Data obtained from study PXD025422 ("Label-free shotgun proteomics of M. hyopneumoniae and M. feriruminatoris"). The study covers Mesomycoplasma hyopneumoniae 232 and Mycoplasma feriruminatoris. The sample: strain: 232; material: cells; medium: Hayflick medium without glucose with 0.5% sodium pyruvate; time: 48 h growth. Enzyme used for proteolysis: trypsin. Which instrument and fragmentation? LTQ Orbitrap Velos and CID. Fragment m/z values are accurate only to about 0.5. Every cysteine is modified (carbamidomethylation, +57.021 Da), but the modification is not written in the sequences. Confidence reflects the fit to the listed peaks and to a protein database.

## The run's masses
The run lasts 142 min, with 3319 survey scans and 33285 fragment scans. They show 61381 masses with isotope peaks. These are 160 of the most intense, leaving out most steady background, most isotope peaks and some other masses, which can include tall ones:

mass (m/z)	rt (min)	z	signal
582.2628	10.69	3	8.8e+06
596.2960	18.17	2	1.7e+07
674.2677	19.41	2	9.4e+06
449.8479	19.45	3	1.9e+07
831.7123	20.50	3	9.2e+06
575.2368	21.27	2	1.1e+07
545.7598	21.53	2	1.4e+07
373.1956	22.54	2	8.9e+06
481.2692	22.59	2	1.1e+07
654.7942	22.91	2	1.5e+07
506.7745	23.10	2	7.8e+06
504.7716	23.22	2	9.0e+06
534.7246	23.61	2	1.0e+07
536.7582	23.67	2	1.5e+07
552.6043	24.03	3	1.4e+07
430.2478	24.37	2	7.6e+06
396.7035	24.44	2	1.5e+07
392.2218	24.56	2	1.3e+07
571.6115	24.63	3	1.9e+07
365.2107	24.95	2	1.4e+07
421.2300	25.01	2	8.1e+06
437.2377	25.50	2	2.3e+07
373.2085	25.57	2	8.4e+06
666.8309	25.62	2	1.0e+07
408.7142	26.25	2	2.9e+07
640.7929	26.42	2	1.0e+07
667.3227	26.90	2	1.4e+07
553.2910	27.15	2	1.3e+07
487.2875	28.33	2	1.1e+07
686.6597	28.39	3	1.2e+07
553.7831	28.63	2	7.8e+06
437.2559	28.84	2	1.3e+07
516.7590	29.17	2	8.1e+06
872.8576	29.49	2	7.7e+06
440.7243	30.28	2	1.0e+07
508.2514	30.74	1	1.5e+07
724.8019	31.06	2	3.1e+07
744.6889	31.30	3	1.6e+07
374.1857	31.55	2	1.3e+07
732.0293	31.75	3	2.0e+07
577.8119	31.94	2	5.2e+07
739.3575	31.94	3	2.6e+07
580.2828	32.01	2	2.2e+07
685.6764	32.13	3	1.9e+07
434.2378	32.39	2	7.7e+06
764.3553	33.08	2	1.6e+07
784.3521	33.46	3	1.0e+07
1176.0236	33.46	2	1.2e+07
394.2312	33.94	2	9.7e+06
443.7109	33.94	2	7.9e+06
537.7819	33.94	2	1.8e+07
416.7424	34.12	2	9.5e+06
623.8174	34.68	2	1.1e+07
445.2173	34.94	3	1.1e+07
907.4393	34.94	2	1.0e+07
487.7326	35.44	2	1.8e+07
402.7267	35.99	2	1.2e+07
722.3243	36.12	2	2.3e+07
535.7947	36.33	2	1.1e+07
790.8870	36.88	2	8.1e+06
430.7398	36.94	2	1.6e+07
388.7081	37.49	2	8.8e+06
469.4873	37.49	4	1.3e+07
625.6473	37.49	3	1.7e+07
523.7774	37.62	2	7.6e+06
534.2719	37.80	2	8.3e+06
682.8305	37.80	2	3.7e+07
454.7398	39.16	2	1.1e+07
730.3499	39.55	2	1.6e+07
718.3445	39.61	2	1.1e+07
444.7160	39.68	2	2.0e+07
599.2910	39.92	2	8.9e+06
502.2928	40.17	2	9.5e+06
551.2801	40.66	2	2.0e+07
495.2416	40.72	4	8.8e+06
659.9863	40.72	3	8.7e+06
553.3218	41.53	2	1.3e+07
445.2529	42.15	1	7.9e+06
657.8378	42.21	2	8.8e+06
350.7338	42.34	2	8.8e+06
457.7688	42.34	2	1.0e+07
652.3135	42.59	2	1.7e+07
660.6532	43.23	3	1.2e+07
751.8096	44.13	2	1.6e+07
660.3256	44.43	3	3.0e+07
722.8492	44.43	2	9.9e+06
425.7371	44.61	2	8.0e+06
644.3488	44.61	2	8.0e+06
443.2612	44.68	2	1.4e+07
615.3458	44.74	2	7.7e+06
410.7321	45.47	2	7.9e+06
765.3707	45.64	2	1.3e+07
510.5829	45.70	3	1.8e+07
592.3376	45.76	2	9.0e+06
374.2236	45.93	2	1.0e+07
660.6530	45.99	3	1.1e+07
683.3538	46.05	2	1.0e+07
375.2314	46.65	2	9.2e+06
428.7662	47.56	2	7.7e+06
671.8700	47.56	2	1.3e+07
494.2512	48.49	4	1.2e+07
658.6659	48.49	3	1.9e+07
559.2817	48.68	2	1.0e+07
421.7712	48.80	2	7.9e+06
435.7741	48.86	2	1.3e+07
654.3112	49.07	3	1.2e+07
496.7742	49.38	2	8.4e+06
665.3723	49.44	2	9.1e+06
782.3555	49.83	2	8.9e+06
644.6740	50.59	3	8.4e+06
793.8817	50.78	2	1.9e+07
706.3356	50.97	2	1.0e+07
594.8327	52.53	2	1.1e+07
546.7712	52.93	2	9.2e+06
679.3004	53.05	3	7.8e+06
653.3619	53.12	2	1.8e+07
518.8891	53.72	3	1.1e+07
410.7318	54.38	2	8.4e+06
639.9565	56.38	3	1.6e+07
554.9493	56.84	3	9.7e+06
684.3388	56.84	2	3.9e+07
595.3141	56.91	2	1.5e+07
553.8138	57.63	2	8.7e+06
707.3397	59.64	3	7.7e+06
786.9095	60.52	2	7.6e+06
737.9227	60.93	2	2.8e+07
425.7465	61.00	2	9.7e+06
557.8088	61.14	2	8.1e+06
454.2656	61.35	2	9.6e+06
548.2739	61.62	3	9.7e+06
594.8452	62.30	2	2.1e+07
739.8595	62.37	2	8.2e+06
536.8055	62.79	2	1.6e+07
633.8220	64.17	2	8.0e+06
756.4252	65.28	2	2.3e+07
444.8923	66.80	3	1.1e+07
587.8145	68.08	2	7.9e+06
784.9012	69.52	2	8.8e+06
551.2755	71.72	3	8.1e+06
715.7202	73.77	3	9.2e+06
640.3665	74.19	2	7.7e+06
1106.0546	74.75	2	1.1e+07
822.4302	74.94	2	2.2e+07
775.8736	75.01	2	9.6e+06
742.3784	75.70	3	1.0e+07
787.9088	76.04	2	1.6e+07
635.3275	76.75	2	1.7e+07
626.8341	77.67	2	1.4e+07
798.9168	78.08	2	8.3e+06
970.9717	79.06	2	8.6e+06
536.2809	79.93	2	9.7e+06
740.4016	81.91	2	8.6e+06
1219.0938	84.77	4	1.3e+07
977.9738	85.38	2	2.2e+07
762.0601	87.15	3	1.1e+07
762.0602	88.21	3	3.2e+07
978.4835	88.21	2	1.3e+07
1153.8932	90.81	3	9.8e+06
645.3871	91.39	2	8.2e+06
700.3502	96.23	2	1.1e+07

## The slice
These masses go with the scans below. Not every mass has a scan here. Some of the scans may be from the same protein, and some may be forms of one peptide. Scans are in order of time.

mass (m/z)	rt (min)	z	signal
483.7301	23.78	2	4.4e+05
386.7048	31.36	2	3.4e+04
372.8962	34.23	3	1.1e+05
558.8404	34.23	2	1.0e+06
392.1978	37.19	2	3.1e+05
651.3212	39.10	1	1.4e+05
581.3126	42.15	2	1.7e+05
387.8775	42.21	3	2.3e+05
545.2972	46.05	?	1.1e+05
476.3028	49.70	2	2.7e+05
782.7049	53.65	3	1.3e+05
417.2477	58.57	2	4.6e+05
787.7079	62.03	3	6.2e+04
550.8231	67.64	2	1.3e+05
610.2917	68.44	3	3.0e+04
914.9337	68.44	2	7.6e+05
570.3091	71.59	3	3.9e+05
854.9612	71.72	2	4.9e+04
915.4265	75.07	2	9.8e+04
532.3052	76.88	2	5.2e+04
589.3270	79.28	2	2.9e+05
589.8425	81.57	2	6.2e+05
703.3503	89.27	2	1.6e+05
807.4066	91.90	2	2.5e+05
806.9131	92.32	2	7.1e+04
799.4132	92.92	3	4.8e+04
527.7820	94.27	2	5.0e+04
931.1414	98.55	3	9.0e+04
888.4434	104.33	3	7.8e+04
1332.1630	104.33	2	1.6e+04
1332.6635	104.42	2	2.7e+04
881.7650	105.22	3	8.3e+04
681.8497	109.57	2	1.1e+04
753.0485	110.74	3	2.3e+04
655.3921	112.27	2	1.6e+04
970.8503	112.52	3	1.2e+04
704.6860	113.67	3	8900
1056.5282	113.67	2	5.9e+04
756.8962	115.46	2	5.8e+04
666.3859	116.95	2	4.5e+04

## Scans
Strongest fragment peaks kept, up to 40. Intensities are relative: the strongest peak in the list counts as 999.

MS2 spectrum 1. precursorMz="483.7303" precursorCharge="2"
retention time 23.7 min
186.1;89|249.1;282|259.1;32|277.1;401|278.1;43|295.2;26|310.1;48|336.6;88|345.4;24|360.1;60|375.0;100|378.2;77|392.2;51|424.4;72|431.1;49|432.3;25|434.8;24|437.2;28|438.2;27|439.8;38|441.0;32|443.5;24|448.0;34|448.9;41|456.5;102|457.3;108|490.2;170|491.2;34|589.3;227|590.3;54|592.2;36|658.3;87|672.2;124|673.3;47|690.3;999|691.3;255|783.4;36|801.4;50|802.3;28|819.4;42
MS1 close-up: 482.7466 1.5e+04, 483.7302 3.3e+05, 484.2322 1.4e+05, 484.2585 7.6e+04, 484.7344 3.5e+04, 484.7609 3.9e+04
Best candidate: FETVDNNK
Confidence: very high, 99%
Source protein: Alkaline amylopullulanas (mhp605, Q5ZZV2, Mesomycoplasma hyopneumoniae)
Assignments: a2 at 249.1; b2-18 at 259.1; b2 at 277.1; y5^2 at 295.2; y6-18^2 at 336.6; b3-18 at 360.1; y3 at 375.0; b3 at 378.2; y4 at 490.2; y4 13C at 491.2; y5 at 589.3; y5 13C at 590.3; b5 at 592.2; y6-18 at 672.2; y6 at 690.3; y6 13C at 691.3; y7-18 at 801.4; y7 at 819.4

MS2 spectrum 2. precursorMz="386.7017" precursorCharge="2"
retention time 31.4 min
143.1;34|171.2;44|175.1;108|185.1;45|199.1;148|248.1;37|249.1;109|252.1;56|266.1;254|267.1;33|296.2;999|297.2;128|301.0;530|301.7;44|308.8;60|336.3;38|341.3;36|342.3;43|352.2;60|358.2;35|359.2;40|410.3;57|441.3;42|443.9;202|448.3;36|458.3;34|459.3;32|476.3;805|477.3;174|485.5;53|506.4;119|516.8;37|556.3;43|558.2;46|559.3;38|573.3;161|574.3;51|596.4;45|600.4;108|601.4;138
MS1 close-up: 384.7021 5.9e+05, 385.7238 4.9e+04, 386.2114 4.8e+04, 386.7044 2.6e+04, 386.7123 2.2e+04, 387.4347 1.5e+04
Best candidate: no reliable match

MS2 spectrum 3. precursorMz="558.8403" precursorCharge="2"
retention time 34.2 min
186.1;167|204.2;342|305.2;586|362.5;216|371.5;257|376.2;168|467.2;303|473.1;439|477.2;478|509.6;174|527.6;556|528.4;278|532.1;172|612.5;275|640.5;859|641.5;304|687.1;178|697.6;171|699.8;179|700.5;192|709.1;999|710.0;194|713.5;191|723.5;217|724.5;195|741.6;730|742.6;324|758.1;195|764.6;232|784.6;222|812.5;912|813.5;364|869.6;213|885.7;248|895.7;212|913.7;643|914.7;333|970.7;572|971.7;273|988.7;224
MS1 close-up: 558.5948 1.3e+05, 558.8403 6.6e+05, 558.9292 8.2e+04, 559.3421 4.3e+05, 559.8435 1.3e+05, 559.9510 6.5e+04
Best candidate: RLVTGITATGK
Confidence: very high, 99%
Source protein: Tryptophan--tRNA ligase (trpS, Q5ZZU8, Mesomycoplasma hyopneumoniae)
Assignments: y2-18 at 186.1; y2 at 204.2; y3 at 305.2; b7^2 at 371.5; y4 at 376.2; y5 at 477.2; a6 at 612.5; b6 at 640.5; b6 13C at 641.5; a7 at 713.5; b7-18 at 723.5; b7 at 741.6; b7 13C at 742.6; a8 at 784.6; b8 at 812.5; b8 13C at 813.5; b9-18 at 895.7; b9 at 913.7; b9 13C at 914.7; b10 at 970.7; b10 13C at 971.7

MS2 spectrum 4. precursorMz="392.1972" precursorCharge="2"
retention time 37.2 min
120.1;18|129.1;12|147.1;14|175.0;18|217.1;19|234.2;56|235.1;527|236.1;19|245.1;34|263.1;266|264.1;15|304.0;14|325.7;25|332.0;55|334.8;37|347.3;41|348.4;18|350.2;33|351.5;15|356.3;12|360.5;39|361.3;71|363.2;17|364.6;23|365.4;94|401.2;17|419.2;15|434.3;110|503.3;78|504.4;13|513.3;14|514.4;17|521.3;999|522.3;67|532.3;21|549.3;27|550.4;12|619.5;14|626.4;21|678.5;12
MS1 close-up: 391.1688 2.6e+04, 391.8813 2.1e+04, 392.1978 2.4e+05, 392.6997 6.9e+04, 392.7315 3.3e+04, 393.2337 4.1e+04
Best candidate: DFSSISK
Confidence: very high, 99%
Source protein: Alkaline amylopullulanas (mhp605, Q5ZZV2, Mesomycoplasma hyopneumoniae)
Assignments: y2 at 234.2; a2 at 235.1; b2-18 at 245.1; b2 at 263.1; y6-18^2 at 325.7; y6^2 at 334.8; y3 at 347.3; b3 at 350.2; y4 at 434.3; y5-18 at 503.3; y5 at 521.3; b5-18 at 532.3

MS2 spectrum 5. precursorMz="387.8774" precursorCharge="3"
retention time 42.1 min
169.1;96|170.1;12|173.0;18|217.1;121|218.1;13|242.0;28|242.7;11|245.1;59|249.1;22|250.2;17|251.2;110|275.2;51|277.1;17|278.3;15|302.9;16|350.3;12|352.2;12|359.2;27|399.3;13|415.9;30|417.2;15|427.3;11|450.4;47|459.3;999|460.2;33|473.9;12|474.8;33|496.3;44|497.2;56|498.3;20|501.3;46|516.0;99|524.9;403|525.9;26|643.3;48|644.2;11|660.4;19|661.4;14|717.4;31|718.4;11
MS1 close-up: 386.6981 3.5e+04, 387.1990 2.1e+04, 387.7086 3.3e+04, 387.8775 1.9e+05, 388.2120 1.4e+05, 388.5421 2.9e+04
Best candidate: IMSLTDPEKK
Confidence: very high, 99%
Source protein: Tryptophan--tRNA ligase (trpS, Q5ZZU8, Mesomycoplasma hyopneumoniae)
Assignments: a2 at 217.1; b2 at 245.1; y4^2 at 251.2; y2 at 275.2; y6^2 at 359.2; y7^2 at 415.9; y8-18^2 at 450.4; y8^2 at 459.3; y4 at 501.3; y9-18^2 at 516.0; y9^2 at 524.9; b6-18 at 643.3; b6-18 13C at 644.2; y6 at 717.4; y6 13C at 718.4

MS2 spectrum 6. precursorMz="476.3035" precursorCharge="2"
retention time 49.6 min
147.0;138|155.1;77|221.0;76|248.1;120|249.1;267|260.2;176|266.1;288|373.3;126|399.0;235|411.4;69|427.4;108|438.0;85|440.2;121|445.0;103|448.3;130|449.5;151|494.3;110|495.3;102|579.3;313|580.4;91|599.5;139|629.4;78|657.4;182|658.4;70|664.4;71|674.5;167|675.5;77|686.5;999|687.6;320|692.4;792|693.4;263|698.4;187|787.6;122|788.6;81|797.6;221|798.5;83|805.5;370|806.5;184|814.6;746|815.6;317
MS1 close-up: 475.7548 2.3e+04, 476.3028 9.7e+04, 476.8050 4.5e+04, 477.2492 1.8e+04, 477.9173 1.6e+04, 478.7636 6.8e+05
Best candidate: HQSILLIK
Confidence: very high, 99%
Source protein: Alkaline amylopullulanas (mhp605, Q5ZZV2, Mesomycoplasma hyopneumoniae)
Assignments: y1 at 147.0; b2-18 at 248.1; b2-17 at 249.1; y2 at 260.2; b2 at 266.1; y3 at 373.3; b5 at 579.3; b5 13C at 580.4; y5 at 599.5; a6 at 664.4; b6-18 at 674.5; y6 at 686.5; y6 13C at 687.6; b6 at 692.4; b6 13C at 693.4; b7 at 805.5; b7 13C at 806.5; y7 at 814.6; y7 13C at 815.6

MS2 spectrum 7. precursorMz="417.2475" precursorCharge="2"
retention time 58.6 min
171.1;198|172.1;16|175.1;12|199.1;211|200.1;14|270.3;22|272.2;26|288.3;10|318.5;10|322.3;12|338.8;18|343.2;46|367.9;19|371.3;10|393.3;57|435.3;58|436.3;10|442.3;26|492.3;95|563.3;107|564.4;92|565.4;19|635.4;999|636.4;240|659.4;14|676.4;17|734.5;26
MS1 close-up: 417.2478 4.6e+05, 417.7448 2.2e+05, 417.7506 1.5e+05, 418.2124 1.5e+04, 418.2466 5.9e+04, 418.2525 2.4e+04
Best candidate: VVAEFLR
Confidence: very high, 99%
Source protein: Tryptophan--tRNA ligase (trpS, Q5ZZU8, Mesomycoplasma hyopneumoniae)
Assignments: a2 at 171.1; b2 at 199.1; y2 at 288.3; y3 at 435.3; y3 13C at 436.3; y4 at 564.4; y4 13C at 565.4; y5 at 635.4; y5 13C at 636.4; b6 at 659.4; y6 at 734.5

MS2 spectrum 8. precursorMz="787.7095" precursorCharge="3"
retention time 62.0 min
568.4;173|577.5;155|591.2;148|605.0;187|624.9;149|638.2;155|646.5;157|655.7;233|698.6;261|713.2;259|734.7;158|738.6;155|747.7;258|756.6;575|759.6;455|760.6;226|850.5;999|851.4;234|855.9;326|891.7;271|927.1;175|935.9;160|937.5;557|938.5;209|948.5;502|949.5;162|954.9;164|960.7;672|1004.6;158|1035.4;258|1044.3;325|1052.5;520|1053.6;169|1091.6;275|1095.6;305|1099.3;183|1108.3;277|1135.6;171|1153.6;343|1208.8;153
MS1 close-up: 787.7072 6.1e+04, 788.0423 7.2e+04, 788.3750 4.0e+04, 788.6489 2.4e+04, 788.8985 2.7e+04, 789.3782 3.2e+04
Best candidate: STQSKN[Deamidated]STIFLTDSPDEAYQK
Confidence: moderate, 70%
Competing matches: STQ[Deamidated]SKNSTIFLTDSPDEAYQK [very low, 25%]
The doubt is over which residue is modified.
Source protein: Tryptophan--tRNA ligase (trpS, Q5ZZU8, Mesomycoplasma hyopneumoniae)
Assignments (top candidate): y10-18^2 at 568.4; y10^2 at 577.5; b11^2 at 605.0; y5 at 638.2; b12-18^2 at 646.5; b12^2 at 655.7; y12-18^2 at 698.6; b13^2 at 713.2; b14^2 at 756.6; y7 at 850.5; y7 13C at 851.4; b17^2 at 927.1; y8 at 937.5; y8 13C at 938.5; b9 at 948.5; b9 13C at 949.5; b19^2 at 1044.3; y9 at 1052.5; y9 13C at 1053.6; b10 at 1095.6; b20^2 at 1108.3; y10-18 at 1135.6; y10 at 1153.6; b11 at 1208.8

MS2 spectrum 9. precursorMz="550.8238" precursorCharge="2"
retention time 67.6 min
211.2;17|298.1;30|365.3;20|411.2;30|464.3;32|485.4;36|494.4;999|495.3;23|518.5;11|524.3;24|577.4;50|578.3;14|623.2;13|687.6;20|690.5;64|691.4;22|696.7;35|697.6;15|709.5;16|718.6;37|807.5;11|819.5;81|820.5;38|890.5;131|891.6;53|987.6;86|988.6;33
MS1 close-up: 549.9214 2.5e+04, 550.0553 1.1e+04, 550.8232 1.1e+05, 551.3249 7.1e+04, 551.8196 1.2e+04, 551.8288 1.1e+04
Best candidate: IPAEIIVMSK
Confidence: very high, 99%
Source protein: Alkaline amylopullulanas (mhp605, Q5ZZV2, Mesomycoplasma hyopneumoniae)
Assignments: b2 at 211.2; y3 at 365.3; b4 at 411.2; y4 at 464.3; y9-18^2 at 485.4; y9^2 at 494.4; b5 at 524.3; y5 at 577.4; y5 13C at 578.3; y6 at 690.5; y6 13C at 691.4; b7-18 at 718.6; y7 at 819.5; y7 13C at 820.5; y8 at 890.5; y8 13C at 891.6; y9 at 987.6; y9 13C at 988.6

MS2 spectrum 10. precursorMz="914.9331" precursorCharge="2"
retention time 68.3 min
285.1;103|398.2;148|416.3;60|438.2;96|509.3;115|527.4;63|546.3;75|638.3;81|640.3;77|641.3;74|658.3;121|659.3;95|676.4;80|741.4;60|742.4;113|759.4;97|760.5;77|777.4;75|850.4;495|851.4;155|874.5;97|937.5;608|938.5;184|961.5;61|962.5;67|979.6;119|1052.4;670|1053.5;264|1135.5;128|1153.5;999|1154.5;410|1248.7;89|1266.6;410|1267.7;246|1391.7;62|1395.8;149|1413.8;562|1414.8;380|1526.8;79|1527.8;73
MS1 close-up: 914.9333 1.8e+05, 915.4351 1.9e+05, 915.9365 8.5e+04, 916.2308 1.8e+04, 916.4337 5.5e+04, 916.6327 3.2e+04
Best candidate: NSTIFLTDSPDEAYQK
Confidence: very high, 99%
Source protein: Tryptophan--tRNA ligase (trpS, Q5ZZU8, Mesomycoplasma hyopneumoniae)
Assignments: b3-18 at 285.1; b4-18 at 398.2; b4 at 416.3; y3 at 438.2; y4 at 509.3; b5-17 at 546.3; y5 at 638.3; b6-18 at 658.3; b6 at 676.4; b7-18 at 759.4; b7 at 777.4; y7 at 850.4; y7 13C at 851.4; b8-18 at 874.5; y8 at 937.5; y8 13C at 938.5; b9-18 at 961.5; b9-17 at 962.5; b9 at 979.6; y9 at 1052.4; y9 13C at 1053.5; y10-18 at 1135.5; y10 at 1153.5; y10 13C at 1154.5; y11 at 1266.6; y11 13C at 1267.7; b13 at 1391.7; y12 at 1413.8; y12 13C at 1414.8; y13 at 1526.8; y13 13C at 1527.8

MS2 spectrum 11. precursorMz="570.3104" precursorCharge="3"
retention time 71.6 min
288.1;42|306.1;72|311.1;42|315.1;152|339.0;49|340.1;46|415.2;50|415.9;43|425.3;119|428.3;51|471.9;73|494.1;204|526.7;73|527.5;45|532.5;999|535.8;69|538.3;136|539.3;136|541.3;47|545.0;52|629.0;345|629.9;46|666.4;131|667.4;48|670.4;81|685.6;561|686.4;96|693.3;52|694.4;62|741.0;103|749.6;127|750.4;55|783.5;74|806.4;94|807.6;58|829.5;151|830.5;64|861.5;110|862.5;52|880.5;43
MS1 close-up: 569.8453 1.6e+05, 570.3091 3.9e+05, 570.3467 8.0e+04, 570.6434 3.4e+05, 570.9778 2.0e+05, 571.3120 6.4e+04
Best candidate: NPQIDAQIYQLHIR
Confidence: very high, 99%
Source protein: Alkaline amylopullulanas (mhp605, Q5ZZV2, Mesomycoplasma hyopneumoniae)
Assignments: y2 at 288.1; y7^3 at 315.1; y3 at 425.3; y7^2 at 471.9; y13^3 at 532.5; y8^2 at 535.8; y4 at 538.3; y10^2 at 629.0; y5 at 666.4; y5 13C at 667.4; y11^2 at 685.6; y12^2 at 749.6; y6 at 829.5; y6 13C at 830.5; b8 at 880.5

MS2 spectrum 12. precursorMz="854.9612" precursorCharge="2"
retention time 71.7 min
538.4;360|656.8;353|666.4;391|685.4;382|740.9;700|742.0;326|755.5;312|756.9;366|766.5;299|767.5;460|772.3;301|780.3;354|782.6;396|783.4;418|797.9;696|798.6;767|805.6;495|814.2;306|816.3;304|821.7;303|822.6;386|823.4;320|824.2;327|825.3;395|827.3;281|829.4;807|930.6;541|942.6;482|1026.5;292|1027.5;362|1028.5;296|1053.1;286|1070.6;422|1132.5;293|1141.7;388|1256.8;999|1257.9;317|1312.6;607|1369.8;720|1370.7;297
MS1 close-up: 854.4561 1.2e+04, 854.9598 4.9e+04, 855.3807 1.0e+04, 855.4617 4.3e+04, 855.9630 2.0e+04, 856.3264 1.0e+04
The same neutral mass as scan 11, at another charge and at about the same time. Recurring here: scan 11's y4, y5, y6 and y11^2.
Best candidate: NPQIDAQIYQLHIR
Confidence: very high, 99%
Source protein: Alkaline amylopullulanas (mhp605, Q5ZZV2, Mesomycoplasma hyopneumoniae)
Assignments: y4 at 538.4; y5 at 666.4; y11^2 at 685.4; b7 at 767.5; y13^2 at 797.9; y6 at 829.4; y7 at 942.6; b9-17 at 1026.5; y8 at 1070.6; y9 at 1141.7; y10 at 1256.8; y10 13C at 1257.9; y11 at 1369.8; y11 13C at 1370.7

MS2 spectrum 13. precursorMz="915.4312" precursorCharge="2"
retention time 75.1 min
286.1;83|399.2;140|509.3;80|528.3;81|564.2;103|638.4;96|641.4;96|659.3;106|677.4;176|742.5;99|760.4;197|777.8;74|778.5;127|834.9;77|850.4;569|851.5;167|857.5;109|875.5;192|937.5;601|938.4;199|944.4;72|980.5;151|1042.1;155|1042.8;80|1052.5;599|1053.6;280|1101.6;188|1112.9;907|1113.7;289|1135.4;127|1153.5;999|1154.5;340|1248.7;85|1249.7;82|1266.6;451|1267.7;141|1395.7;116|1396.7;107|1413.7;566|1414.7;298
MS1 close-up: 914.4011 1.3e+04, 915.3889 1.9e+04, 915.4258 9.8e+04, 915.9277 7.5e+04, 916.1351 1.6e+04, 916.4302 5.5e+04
Compared with scan 10, this peptide measures about 1.00 Da heavier. Shared peaks include scan 10's y4, y5, y7, y8, y9, y10, y11 and y12.
Best candidate: N[Deamidated]STIFLTDSPDEAYQK
Confidence: very high, 98%
Source protein: Tryptophan--tRNA ligase (trpS, Q5ZZU8, Mesomycoplasma hyopneumoniae)
Assignments: b3-18 at 286.1; b4-18 at 399.2; y4 at 509.3; b5 at 564.2; y5 at 638.4; b6-18 at 659.3; b6 at 677.4; b7-18 at 760.4; b7 at 778.5; y7 at 850.4; y7 13C at 851.5; b8-18 at 875.5; y8 at 937.5; y8 13C at 938.4; b9 at 980.5; y9 at 1052.5; y9 13C at 1053.6; y10-18 at 1135.4; y10 at 1153.5; y10 13C at 1154.5; y11-18 at 1248.7; y11-18 13C at 1249.7; y11 at 1266.6; y11 13C at 1267.7; y12-18 at 1395.7; y12-18 13C at 1396.7; y12 at 1413.7; y12 13C at 1414.7

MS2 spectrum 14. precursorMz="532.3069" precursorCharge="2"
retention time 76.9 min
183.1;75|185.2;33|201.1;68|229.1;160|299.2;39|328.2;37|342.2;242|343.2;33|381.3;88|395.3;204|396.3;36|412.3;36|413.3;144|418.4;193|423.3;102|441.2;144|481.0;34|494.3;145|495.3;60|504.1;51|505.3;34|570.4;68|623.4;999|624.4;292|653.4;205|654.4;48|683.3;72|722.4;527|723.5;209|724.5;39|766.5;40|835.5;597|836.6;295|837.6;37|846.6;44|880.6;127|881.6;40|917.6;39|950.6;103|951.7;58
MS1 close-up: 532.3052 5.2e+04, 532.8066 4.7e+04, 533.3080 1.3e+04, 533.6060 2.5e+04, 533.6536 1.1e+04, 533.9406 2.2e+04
Best candidate: LDLVEIYAK
Confidence: very high, 99%
Source protein: Tryptophan--tRNA ligase (trpS, Q5ZZU8, Mesomycoplasma hyopneumoniae)
Assignments: b2 at 229.1; b3 at 342.2; y3 at 381.3; a4 at 413.3; y7^2 at 418.4; b4-18 at 423.3; b4 at 441.2; y4 at 494.3; y4 13C at 495.3; b5 at 570.4; y5 at 623.4; y5 13C at 624.4; b6 at 683.3; y6 at 722.4; y6 13C at 723.5; y7 at 835.5; y7 13C at 836.6; b7 at 846.6; b8 at 917.6; y8 at 950.6; y8 13C at 951.7

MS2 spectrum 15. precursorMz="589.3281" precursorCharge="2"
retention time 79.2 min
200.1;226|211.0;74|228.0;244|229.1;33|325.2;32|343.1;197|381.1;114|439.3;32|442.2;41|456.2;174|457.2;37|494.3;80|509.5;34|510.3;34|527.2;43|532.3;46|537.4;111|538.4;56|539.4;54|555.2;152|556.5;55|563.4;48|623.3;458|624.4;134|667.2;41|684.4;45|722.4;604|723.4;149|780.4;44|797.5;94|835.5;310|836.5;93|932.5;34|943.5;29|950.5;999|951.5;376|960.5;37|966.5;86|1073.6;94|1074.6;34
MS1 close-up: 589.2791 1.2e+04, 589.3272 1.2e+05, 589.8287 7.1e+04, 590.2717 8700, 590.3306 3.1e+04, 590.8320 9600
Compared with scan 14, this peptide measures about 114.04 Da heavier. Shared peaks include scan 14's y3, y4, y5, y6, y7 and y8. Shifted by that mass: scan 14's b2 to 343.1 (b3 here), b3 to 456.2 (b4 here), b4 to 555.2 (b5 here), b5 to 684.4 (b6 here), b6 to 797.5 (b7 here).
Best candidate: NLDLVEIYAK
Confidence: very high, 99%
Source protein: Tryptophan--tRNA ligase (trpS, Q5ZZU8, Mesomycoplasma hyopneumoniae)
Assignments: a2 or y2-18 at 200.1; b2-17 at 211.0; b2 at 228.0; b3-18 at 325.2; b3 at 343.1; y3 at 381.1; b4-17 at 439.3; b4 at 456.2; b4 13C at 457.2; y4 at 494.3; a5 at 527.2; y9^2 at 532.3; b5-18 at 537.4; b5 at 555.2; y5 at 623.3; y5 13C at 624.4; b6 at 684.4; y6 at 722.4; y6 13C at 723.4; b7-17 at 780.4; b7 at 797.5; y7 at 835.5; y7 13C at 836.5; b8-17 at 943.5; y8 at 950.5; y8 13C at 951.5; b8 at 960.5

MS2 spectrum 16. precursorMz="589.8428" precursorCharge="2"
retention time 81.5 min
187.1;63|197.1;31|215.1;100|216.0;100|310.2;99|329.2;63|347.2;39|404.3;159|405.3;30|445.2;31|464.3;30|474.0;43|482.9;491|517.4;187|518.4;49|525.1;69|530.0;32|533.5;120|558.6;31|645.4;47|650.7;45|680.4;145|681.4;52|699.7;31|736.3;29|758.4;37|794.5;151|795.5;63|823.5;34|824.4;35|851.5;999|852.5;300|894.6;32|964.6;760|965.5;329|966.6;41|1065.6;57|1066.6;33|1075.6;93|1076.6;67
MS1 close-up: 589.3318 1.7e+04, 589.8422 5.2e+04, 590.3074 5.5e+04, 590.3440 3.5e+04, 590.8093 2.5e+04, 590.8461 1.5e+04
Best candidate: LTLGNYLGSIK
Confidence: very high, 99%
Source protein: Tryptophan--tRNA ligase (trpS, Q5ZZU8, Mesomycoplasma hyopneumoniae)
Assignments: a2 at 187.1; b2-18 at 197.1; b2 at 215.1; b3-18 at 310.2; y3-18 at 329.2; y3 at 347.2; y4 at 404.3; y4 13C at 405.3; y9^2 at 482.9; y5 at 517.4; y5 13C at 518.4; y10^2 at 533.5; b6-17 at 645.4; y6 at 680.4; y6 13C at 681.4; b7-17 at 758.4; y7 at 794.5; y7 13C at 795.5; y8 at 851.5; y8 13C at 852.5; y9 at 964.6; y9 13C at 965.5; y10 at 1065.6; y10 13C at 1066.6

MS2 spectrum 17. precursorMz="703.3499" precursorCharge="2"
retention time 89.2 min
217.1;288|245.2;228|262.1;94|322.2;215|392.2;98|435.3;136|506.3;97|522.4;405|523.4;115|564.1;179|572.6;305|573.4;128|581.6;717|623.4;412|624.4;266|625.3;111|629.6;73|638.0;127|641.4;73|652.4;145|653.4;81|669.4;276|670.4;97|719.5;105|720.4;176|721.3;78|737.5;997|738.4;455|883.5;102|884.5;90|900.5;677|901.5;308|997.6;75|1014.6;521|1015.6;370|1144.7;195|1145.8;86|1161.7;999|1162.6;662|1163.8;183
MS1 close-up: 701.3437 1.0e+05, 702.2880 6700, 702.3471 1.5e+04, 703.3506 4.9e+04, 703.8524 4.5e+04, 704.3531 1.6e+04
Best candidate: MIFNYNTSLFR
Confidence: very high, 99%
Source protein: Alkaline amylopullulanas (mhp605, Q5ZZV2, Mesomycoplasma hyopneumoniae)
Assignments: a2 at 217.1; b2 at 245.2; y2 at 322.2; b3 at 392.2; y3 at 435.3; b4 at 506.3; y4 at 522.4; y4 13C at 523.4; y9^2 at 581.6; y5 at 623.4; y10^2 at 638.0; a5 at 641.4; b5-17 at 652.4; b5-17 13C at 653.4; b5 at 669.4; b5 13C at 670.4; y6-18 at 719.5; y6-17 at 720.4; y6-17 13C at 721.3; y6 at 737.5; y6 13C at 738.4; y7-17 at 883.5; b7 at 884.5; y7 at 900.5; y7 13C at 901.5; y8-17 at 997.6; y8 at 1014.6; y8 13C at 1015.6; y9 at 1161.7; y9 13C at 1162.6

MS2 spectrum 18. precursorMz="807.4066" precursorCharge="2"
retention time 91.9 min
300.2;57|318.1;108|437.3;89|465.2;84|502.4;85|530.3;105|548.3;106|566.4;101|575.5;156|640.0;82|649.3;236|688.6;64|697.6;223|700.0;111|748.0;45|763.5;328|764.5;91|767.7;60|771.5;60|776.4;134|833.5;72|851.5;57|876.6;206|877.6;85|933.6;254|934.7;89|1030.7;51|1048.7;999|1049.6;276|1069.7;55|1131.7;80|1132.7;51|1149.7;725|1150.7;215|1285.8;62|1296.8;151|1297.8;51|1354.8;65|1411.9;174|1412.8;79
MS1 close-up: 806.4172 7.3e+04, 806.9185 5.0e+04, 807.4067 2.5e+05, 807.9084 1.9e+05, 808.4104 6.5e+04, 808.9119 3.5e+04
Best candidate: TTDFTN[Deamidated]GLNFEILK
Confidence: very high, 98%
Source protein: Alkaline amylopullulanas (mhp605, Q5ZZV2, Mesomycoplasma hyopneumoniae)
Assignments: b3-18 at 300.2; b3 at 318.1; a4 at 437.3; b4 at 465.2; y4 at 502.4; b5-18 at 548.3; b5 at 566.4; y10^2 at 575.5; y11-18^2 at 640.0; y5 or y11^2 at 649.3; y12-18^2 at 697.6; y13-18^2 at 748.0; y6 at 763.5; y6 13C at 764.5; b8-18 at 833.5; b8 at 851.5; y7 at 876.6; y7 13C at 877.6; y8 at 933.6; y8 13C at 934.7; y9-18 at 1030.7; y9 at 1048.7; y9 13C at 1049.6; y10-18 at 1131.7; y10 at 1149.7; y10 13C at 1150.7; y11 at 1296.8; y11 13C at 1297.8; b12 at 1354.8; y12 at 1411.9; y12 13C at 1412.8

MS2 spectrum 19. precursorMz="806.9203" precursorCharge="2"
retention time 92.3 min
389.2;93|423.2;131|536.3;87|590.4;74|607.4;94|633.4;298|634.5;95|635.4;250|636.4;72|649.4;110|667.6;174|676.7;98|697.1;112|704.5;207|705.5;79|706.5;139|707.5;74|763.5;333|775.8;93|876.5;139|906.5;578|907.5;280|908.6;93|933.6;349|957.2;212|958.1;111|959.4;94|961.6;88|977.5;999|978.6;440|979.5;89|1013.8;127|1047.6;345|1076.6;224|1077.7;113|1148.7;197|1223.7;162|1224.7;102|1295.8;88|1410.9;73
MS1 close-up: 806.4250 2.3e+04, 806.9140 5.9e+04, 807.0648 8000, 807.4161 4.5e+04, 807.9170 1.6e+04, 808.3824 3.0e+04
Against scan 18, the neutral mass is about 0.97 Da lighter. Recurring here: scan 18's y6, y7 and y8.
Best candidate: TTDFTNGLNFEILK
Confidence: high, 90%
Source protein: Alkaline amylopullulanas (mhp605, Q5ZZV2, Mesomycoplasma hyopneumoniae)
Assignments: y5 at 649.4; y12-18^2 at 697.1; y6 at 763.5; y7 at 876.5; y8 at 933.6; y9 at 1047.6; y10 at 1148.7; y11 at 1295.8; y12 at 1410.9

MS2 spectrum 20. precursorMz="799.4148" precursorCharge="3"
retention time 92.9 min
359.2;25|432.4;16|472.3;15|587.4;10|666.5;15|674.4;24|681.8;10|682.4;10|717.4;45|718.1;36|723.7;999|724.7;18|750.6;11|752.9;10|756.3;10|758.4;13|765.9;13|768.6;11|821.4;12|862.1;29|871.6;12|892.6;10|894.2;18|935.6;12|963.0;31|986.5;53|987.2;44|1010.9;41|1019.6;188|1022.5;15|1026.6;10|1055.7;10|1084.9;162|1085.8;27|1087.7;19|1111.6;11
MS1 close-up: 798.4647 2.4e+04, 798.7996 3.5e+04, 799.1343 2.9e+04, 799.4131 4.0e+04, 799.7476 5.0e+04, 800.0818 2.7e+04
Best candidate: KVNPNILLYGDFSNFSDLPSR
Confidence: very high, 99%
Source protein: Alkaline amylopullulanas (mhp605, Q5ZZV2, Mesomycoplasma hyopneumoniae)
Assignments: y3 at 359.2; y6 at 674.4; b15^2 at 862.1; b17^2 at 963.0; b18^2 at 1019.6; y19^2 at 1084.9

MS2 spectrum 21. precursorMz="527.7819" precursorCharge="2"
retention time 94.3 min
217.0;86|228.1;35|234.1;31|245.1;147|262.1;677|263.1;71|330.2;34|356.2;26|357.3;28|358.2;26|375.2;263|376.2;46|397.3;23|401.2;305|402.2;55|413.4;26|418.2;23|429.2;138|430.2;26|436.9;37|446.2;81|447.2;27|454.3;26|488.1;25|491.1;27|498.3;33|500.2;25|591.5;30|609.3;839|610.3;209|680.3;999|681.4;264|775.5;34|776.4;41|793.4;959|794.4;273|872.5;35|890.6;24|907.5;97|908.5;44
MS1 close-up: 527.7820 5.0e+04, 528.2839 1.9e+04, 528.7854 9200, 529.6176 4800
Best candidate: FNLASFLDK
Confidence: very high, 99%
Source protein: Alkaline amylopullulanas (mhp605, Q5ZZV2, Mesomycoplasma hyopneumoniae)
Assignments: a2 at 234.1; b2-17 or y2-17 at 245.1; b2 or y2 at 262.1; y3 or b3 at 375.2; a4 at 418.2; b4-17 at 429.2; b4-17 13C at 430.2; b4 at 446.2; b4 13C at 447.2; y8^2 at 454.3; y5 at 609.3; y5 13C at 610.3; y6 at 680.3; y6 13C at 681.4; y7 at 793.4; y7 13C at 794.4; y8 at 907.5

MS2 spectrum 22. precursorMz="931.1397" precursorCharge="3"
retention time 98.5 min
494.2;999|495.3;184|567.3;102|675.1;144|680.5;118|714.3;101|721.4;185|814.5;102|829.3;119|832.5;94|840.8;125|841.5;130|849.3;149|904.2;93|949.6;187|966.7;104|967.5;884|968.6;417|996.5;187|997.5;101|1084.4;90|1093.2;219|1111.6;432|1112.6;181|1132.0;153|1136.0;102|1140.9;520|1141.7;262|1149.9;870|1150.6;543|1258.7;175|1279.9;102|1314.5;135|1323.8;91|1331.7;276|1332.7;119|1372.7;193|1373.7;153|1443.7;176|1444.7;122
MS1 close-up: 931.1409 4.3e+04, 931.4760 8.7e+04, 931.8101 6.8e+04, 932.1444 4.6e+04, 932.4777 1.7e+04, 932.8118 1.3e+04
Best candidate: KFAAYVSSIPGNIANFDFQNLPYSK
Confidence: very high, 99%
Source protein: Alkaline amylopullulanas (mhp605, Q5ZZV2, Mesomycoplasma hyopneumoniae)
Assignments: y4 at 494.2; y4 13C at 495.3; b13^2 at 675.1; b6 at 680.5; y6 at 721.4; b16^2 at 840.8; y7 at 849.3; b9 at 967.5; b9 13C at 968.6; y8 at 996.5; y8 13C at 997.5; b20^2 at 1093.2; y9 at 1111.6; y9 13C at 1112.6; b21^2 at 1149.9; y10 or y23^2 at 1258.7; b23^2 at 1279.9; y11 at 1372.7; y11 13C at 1373.7; y12 at 1443.7; y12 13C at 1444.7

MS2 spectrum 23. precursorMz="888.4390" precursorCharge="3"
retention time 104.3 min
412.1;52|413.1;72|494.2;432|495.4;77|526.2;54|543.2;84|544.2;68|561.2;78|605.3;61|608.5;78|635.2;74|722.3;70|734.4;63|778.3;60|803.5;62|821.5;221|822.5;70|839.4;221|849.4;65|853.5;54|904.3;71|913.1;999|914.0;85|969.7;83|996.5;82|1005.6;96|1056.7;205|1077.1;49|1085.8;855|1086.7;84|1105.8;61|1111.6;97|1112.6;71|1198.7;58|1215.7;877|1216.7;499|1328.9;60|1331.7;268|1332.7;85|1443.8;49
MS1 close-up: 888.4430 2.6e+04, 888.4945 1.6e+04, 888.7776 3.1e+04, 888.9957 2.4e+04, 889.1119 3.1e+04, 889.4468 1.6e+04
Relative to scan 22, this peptide measures about 128.10 Da lighter. Recurring here: that scan's y4, y7, y8, y9 and y12. Shifted by that mass, divided by the ion's charge: scan 22's b9 to 839.4 (b8 here), b21^2 to 1085.8 (b20^2 here), b23^2 to 1215.7 (b22^2 here).
Best candidate: FAAYVSSIPGNIANFDFQNLPYSK
Confidence: high, 90%
Source protein: Alkaline amylopullulanas (mhp605, Q5ZZV2, Mesomycoplasma hyopneumoniae)
Assignments: y4 at 494.2; y4 13C at 495.4; y12^2 at 722.3; b8-18 at 821.5; b8-18 13C at 822.5; b8 at 839.4; y7 at 849.4; y16^2 at 913.1; y17^2 at 969.7; y8 at 996.5; y19^2 at 1056.7; b20^2 at 1085.8; y9 at 1111.6; y9 13C at 1112.6; b22^2 at 1215.7; y12 at 1443.8

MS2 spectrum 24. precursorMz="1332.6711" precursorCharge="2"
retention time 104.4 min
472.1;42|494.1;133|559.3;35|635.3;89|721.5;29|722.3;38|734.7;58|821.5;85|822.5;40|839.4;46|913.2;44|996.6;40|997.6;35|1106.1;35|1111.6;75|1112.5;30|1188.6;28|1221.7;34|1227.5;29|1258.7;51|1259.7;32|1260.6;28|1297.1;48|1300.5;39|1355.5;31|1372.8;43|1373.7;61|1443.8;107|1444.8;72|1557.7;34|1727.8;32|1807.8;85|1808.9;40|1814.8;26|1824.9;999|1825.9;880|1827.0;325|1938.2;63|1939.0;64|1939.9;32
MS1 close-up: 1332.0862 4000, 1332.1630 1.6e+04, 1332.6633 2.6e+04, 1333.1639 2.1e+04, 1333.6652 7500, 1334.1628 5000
Best candidate: FAAYVSSIPGNIANFDFQNLPYSK with an M+1 precursor
Confidence: moderate, 70%
Competing matches: FAAYVSSIPGNIANFDFQN[Deamidated]LPYSK [very low, 15%]
Either deamidation, or the instrument picked a heavier isotope.
Source protein: Alkaline amylopullulanas (mhp605, Q5ZZV2, Mesomycoplasma hyopneumoniae)
Assignments (top candidate): y4 at 494.1; y6 at 721.5; y12^2 at 722.3; b8-18 at 821.5; b8 at 839.4; y16^2 at 913.2; y8 at 996.6; y20^2 at 1106.1; y9 at 1111.6; y9 13C at 1112.5; y10 at 1258.7; y10 13C at 1259.7; y11 at 1372.8; y12 at 1443.8; y12 13C at 1444.8; y15 at 1727.8; y16-17 at 1807.8; y16-17 13C at 1808.9; b17 at 1814.8; y16 at 1824.9; y16 13C at 1825.9

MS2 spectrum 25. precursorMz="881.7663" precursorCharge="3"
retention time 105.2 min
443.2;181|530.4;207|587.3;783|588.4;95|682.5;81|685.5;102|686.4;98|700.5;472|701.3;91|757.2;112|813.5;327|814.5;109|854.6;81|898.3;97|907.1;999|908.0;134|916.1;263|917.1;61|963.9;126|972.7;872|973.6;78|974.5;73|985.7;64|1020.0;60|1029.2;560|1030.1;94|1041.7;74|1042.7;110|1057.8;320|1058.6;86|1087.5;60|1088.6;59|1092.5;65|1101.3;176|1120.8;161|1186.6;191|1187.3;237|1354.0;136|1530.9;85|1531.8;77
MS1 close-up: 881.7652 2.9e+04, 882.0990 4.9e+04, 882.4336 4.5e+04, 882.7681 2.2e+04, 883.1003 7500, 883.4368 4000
Best candidate: SGNSFNFGYLNDTIQTAIIGSGNPR
Confidence: high, 90%
Source protein: Alkaline amylopullulanas (mhp605, Q5ZZV2, Mesomycoplasma hyopneumoniae)
Assignments: y4 at 443.2; y5 at 530.4; y6 at 587.3; y6 13C at 588.4; y7 at 700.5; y7 13C at 701.3; y8 at 813.5; y8 13C at 814.5; b17-18^2 at 907.1; b17^2 at 916.1; b18^2 at 972.7; y10 at 985.7; b19-18^2 at 1020.0; b19^2 at 1029.2; b20^2 at 1057.8; b10 at 1087.5; b21^2 at 1101.3; b22-18^2 at 1120.8; b23^2 at 1186.6; b14 at 1530.9; b14 13C at 1531.8

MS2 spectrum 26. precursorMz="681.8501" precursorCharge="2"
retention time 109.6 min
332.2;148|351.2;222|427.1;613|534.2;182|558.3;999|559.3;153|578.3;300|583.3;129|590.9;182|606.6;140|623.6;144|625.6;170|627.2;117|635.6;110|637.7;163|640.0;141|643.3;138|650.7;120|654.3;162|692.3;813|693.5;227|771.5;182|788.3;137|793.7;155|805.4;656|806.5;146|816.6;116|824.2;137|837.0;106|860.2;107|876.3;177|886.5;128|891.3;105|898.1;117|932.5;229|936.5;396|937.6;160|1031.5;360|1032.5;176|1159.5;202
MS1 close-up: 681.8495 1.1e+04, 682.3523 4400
Best candidate: [Gln->pyro-Glu]-QALMMINFVQGK
Confidence: very high, 99%
Source protein: Alkaline amylopullulanas (mhp605, Q5ZZV2, Mesomycoplasma hyopneumoniae)
Assignments: y3 at 332.2; b4 at 427.1; b5 at 558.3; b5 13C at 559.3; y5 at 578.3; y10^2 at 590.9; b6-17 at 654.3; y6 at 692.3; y6 13C at 693.5; y7 at 805.4; y7 13C at 806.5; b8 at 932.5; y8 at 936.5; y8 13C at 937.6; b9 at 1031.5; b9 13C at 1032.5; b10 at 1159.5

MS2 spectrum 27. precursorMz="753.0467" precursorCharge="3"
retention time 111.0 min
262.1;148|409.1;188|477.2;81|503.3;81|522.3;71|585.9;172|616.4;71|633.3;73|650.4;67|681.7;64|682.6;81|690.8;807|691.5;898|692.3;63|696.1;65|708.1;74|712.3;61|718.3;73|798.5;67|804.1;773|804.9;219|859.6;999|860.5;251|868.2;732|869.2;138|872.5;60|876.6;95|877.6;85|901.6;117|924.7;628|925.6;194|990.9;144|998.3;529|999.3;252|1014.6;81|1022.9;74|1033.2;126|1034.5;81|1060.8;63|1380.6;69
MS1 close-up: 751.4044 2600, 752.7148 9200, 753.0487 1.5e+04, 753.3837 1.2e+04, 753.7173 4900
Best candidate: FNFLQLLPIHSCYNFSQK with an M+1 precursor
Confidence: high, 85%
Source protein: Alkaline amylopullulanas (mhp605, Q5ZZV2, Mesomycoplasma hyopneumoniae)
Assignments: b2 at 262.1; b3 at 409.1; b4 at 522.3; y9^2 at 585.9; b5 at 650.4; y11-18^2 at 681.7; y11^2 at 690.8; y13^2 at 804.1; y14^2 at 868.2; b7 at 876.6; y15^2 at 924.7; y16^2 at 998.3; y8 at 1033.2; y11 at 1380.6

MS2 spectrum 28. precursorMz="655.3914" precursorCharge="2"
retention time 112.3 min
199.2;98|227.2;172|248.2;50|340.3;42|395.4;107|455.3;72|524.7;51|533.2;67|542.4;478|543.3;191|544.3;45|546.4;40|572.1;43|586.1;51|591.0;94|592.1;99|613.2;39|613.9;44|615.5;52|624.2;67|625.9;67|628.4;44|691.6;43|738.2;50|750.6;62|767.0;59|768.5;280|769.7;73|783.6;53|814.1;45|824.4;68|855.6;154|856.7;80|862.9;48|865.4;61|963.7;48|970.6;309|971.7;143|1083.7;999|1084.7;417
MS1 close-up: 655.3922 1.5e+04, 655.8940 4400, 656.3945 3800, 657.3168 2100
Best candidate: LILDSLIFFTK
Confidence: very high, 99%
Source protein: Alkaline amylopullulanas (mhp605, Q5ZZV2, Mesomycoplasma hyopneumoniae)
Assignments: a2 at 199.2; b2 at 227.2; y2 at 248.2; b3 at 340.3; y3 at 395.4; b4 at 455.3; y4 or b5 at 542.4; y6 or b7 at 768.5; y7 at 855.6; y7 13C at 856.7; y8 at 970.6; y8 13C at 971.7; y9 at 1083.7; y9 13C at 1084.7

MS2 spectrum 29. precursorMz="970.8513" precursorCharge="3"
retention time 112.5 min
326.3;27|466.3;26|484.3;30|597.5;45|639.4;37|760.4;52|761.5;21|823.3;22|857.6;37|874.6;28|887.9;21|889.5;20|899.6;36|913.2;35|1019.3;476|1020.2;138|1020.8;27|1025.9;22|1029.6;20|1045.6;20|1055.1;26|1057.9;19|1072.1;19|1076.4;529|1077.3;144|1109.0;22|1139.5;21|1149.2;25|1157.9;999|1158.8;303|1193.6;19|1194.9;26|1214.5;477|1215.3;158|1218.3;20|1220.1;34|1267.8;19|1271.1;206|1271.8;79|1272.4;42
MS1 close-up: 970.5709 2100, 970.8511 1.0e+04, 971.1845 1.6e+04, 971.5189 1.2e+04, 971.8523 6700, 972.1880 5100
Best candidate: AADILLYNPDFVTVGADQLQHLELVR
Confidence: low, 60%
Source protein: Tryptophan--tRNA ligase (trpS, Q5ZZU8, Mesomycoplasma hyopneumoniae), if the peptide is right
Assignments: b5-18 at 466.3; b5 at 484.3; b6 at 597.5; b7 at 760.4; b7 13C at 761.5; b8-17 at 857.6; b8 at 874.6; y16^2 at 913.2; y18^2 at 1019.3; y19^2 at 1076.4; y20^2 at 1157.9; y21^2 at 1214.5; y22^2 at 1271.1

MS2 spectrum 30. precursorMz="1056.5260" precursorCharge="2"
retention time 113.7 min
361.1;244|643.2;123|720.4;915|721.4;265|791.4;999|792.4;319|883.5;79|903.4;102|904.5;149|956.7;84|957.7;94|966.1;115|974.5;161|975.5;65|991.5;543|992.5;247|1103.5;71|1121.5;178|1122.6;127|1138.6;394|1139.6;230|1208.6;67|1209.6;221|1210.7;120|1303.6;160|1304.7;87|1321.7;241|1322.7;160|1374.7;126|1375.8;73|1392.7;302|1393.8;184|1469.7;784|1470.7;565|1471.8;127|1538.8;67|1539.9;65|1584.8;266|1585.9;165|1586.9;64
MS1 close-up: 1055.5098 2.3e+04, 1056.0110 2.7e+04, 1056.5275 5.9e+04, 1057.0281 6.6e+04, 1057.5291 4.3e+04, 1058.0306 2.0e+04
Best candidate: ITEALDPYAFSIAPFDWR
Confidence: very high, 99%
Source protein: Alkaline amylopullulanas (mhp605, Q5ZZV2, Mesomycoplasma hyopneumoniae)
Assignments: y2 at 361.1; b6 at 643.2; y5 at 720.4; y5 13C at 721.4; y6 at 791.4; y6 13C at 792.4; b8 at 903.4; y7 at 904.5; b9 at 974.5; b9 13C at 975.5; y8 at 991.5; y8 13C at 992.5; b10-18 at 1103.5; b10 at 1121.5; b10 13C at 1122.6; y9 at 1138.6; y9 13C at 1139.6; b11 at 1208.6; y10 at 1209.6; y10 13C at 1210.7; b12-18 at 1303.6; b12-18 13C at 1304.7; b12 at 1321.7; b12 13C at 1322.7; b13-18 at 1374.7; b13-18 13C at 1375.8; b13 at 1392.7; b13 13C at 1393.8; y12 at 1469.7; y12 13C at 1470.7; y13 at 1584.8; y13 13C at 1585.9

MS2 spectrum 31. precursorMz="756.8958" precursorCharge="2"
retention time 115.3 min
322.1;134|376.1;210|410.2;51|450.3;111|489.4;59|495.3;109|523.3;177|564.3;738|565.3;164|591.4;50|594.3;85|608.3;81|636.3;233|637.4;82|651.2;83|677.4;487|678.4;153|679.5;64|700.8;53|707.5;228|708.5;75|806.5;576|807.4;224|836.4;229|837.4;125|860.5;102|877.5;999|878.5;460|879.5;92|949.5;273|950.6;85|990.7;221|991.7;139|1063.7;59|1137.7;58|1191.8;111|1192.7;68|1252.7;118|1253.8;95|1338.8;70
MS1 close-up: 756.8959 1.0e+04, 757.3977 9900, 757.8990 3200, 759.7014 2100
Best candidate: IFDFLAEINQFR
Confidence: very high, 99%
Source protein: Alkaline amylopullulanas (mhp605, Q5ZZV2, Mesomycoplasma hyopneumoniae)
Assignments: y2 at 322.1; b3 at 376.1; y3 at 450.3; a4 at 495.3; b4 at 523.3; y4 at 564.3; y4 13C at 565.3; a5 at 608.3; b5 at 636.3; b5 13C at 637.4; y5 at 677.4; y5 13C at 678.4; b6 at 707.5; b6 13C at 708.5; y6 at 806.5; y6 13C at 807.4; b7 at 836.4; b7 13C at 837.4; y7-17 at 860.5; y7 at 877.5; y7 13C at 878.5; b8 at 949.5; b8 13C at 950.6; y8 at 990.7; y8 13C at 991.7; b9 at 1063.7; y9 at 1137.7; y10 at 1252.7; y10 13C at 1253.8; b11 at 1338.8

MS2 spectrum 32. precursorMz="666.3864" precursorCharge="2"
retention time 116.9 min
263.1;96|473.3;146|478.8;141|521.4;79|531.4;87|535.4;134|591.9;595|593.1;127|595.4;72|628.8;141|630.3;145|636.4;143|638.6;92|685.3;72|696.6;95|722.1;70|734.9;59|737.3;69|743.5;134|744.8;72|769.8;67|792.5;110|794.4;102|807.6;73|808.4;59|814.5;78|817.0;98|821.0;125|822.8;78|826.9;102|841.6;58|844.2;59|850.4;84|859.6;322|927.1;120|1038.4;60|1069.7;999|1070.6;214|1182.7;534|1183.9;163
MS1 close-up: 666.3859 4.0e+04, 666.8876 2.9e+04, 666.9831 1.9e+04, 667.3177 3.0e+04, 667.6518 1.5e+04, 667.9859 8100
Best candidate: IPTGLLTYPILM
Confidence: very high, 99%
Source protein: Tryptophan--tRNA ligase (trpS, Q5ZZU8, Mesomycoplasma hyopneumoniae)
Assignments: y2 at 263.1; y4 at 473.3; b6 at 595.4; y5 at 636.4; b7 at 696.6; y6 at 737.3; b8-18 at 841.6; y7 at 850.4; b8 at 859.6; b10 at 1069.7; b10 13C at 1070.6; b11 at 1182.7; b11 13C at 1183.9

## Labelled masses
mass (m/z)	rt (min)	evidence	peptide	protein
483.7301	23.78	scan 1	FETVDNNK	mhp605
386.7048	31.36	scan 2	unassigned	-
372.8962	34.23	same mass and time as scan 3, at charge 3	RLVTGITATGK	trpS
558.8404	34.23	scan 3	RLVTGITATGK	trpS
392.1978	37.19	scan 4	DFSSISK	mhp605
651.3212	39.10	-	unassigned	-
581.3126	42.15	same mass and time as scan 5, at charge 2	IMSLTDPEKK	trpS
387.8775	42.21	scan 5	IMSLTDPEKK	trpS
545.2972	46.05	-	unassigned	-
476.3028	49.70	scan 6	HQSILLIK	mhp605
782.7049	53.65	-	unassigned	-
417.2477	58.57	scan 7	VVAEFLR	trpS
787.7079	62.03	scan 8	STQSKN[Deamidated]STIFLTDSPDEAYQK (site uncertain)	trpS
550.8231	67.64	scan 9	IPAEIIVMSK	mhp605
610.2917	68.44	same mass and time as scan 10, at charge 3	NSTIFLTDSPDEAYQK	trpS
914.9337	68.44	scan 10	NSTIFLTDSPDEAYQK	trpS
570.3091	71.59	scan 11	NPQIDAQIYQLHIR	mhp605
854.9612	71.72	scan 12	NPQIDAQIYQLHIR	mhp605
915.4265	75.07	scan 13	N[Deamidated]STIFLTDSPDEAYQK	trpS
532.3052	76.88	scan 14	LDLVEIYAK	trpS
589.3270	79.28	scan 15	NLDLVEIYAK	trpS
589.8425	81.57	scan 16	LTLGNYLGSIK	trpS
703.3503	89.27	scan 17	MIFNYNTSLFR	mhp605
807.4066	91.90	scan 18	TTDFTN[Deamidated]GLNFEILK	mhp605
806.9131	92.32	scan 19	TTDFTNGLNFEILK	mhp605
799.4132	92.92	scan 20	KVNPNILLYGDFSNFSDLPSR	mhp605
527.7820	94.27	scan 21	FNLASFLDK	mhp605
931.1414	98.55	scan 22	KFAAYVSSIPGNIANFDFQNLPYSK	mhp605
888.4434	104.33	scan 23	FAAYVSSIPGNIANFDFQNLPYSK	mhp605
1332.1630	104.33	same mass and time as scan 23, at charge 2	FAAYVSSIPGNIANFDFQNLPYSK	mhp605
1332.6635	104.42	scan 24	FAAYVSSIPGNIANFDFQNLPYSK with an M+1 precursor (uncertain)	mhp605
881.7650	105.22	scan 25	SGNSFNFGYLNDTIQTAIIGSGNPR	mhp605
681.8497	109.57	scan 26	[Gln->pyro-Glu]-QALMMINFVQGK	mhp605
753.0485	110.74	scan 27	FNFLQLLPIHSCYNFSQK with an M+1 precursor	mhp605
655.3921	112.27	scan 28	LILDSLIFFTK	mhp605
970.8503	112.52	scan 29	AADILLYNPDFVTVGADQLQHLELVR (uncertain)	trpS, if the peptide is right
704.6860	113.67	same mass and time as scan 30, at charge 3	ITEALDPYAFSIAPFDWR	mhp605
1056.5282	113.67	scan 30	ITEALDPYAFSIAPFDWR	mhp605
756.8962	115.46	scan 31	IFDFLAEINQFR	mhp605
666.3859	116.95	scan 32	IPTGLLTYPILM	trpS

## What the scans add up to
- Scans 1, 4, 6, 9, 11, 12, 17, 18, 19, 20, 21, 22, 23, 24, 25, 26, 27, 28, 30 and 31: 17 peptides of Alkaline amylopullulanas (mhp605, Q5ZZV2, Mesomycoplasma hyopneumoniae). These scans cover residues 1-11, 56-65, 94-111, 141-161, 186-203, 312-322, 331-339, 351-371, 379-403, 415-439, 486-497, 548-561, 569-580, 600-607 and 657-664 of its 666 residues.
- Scans 3, 5, 7, 8, 10, 13, 14, 15, 16 and 32: 9 peptides of Tryptophan--tRNA ligase (trpS, Q5ZZU8, Mesomycoplasma hyopneumoniae). These scans cover residues 4-25, 124-135, 189-198, 202-222, 280-286 and 295-304 of its 327 residues. Scan 29 may belong here too.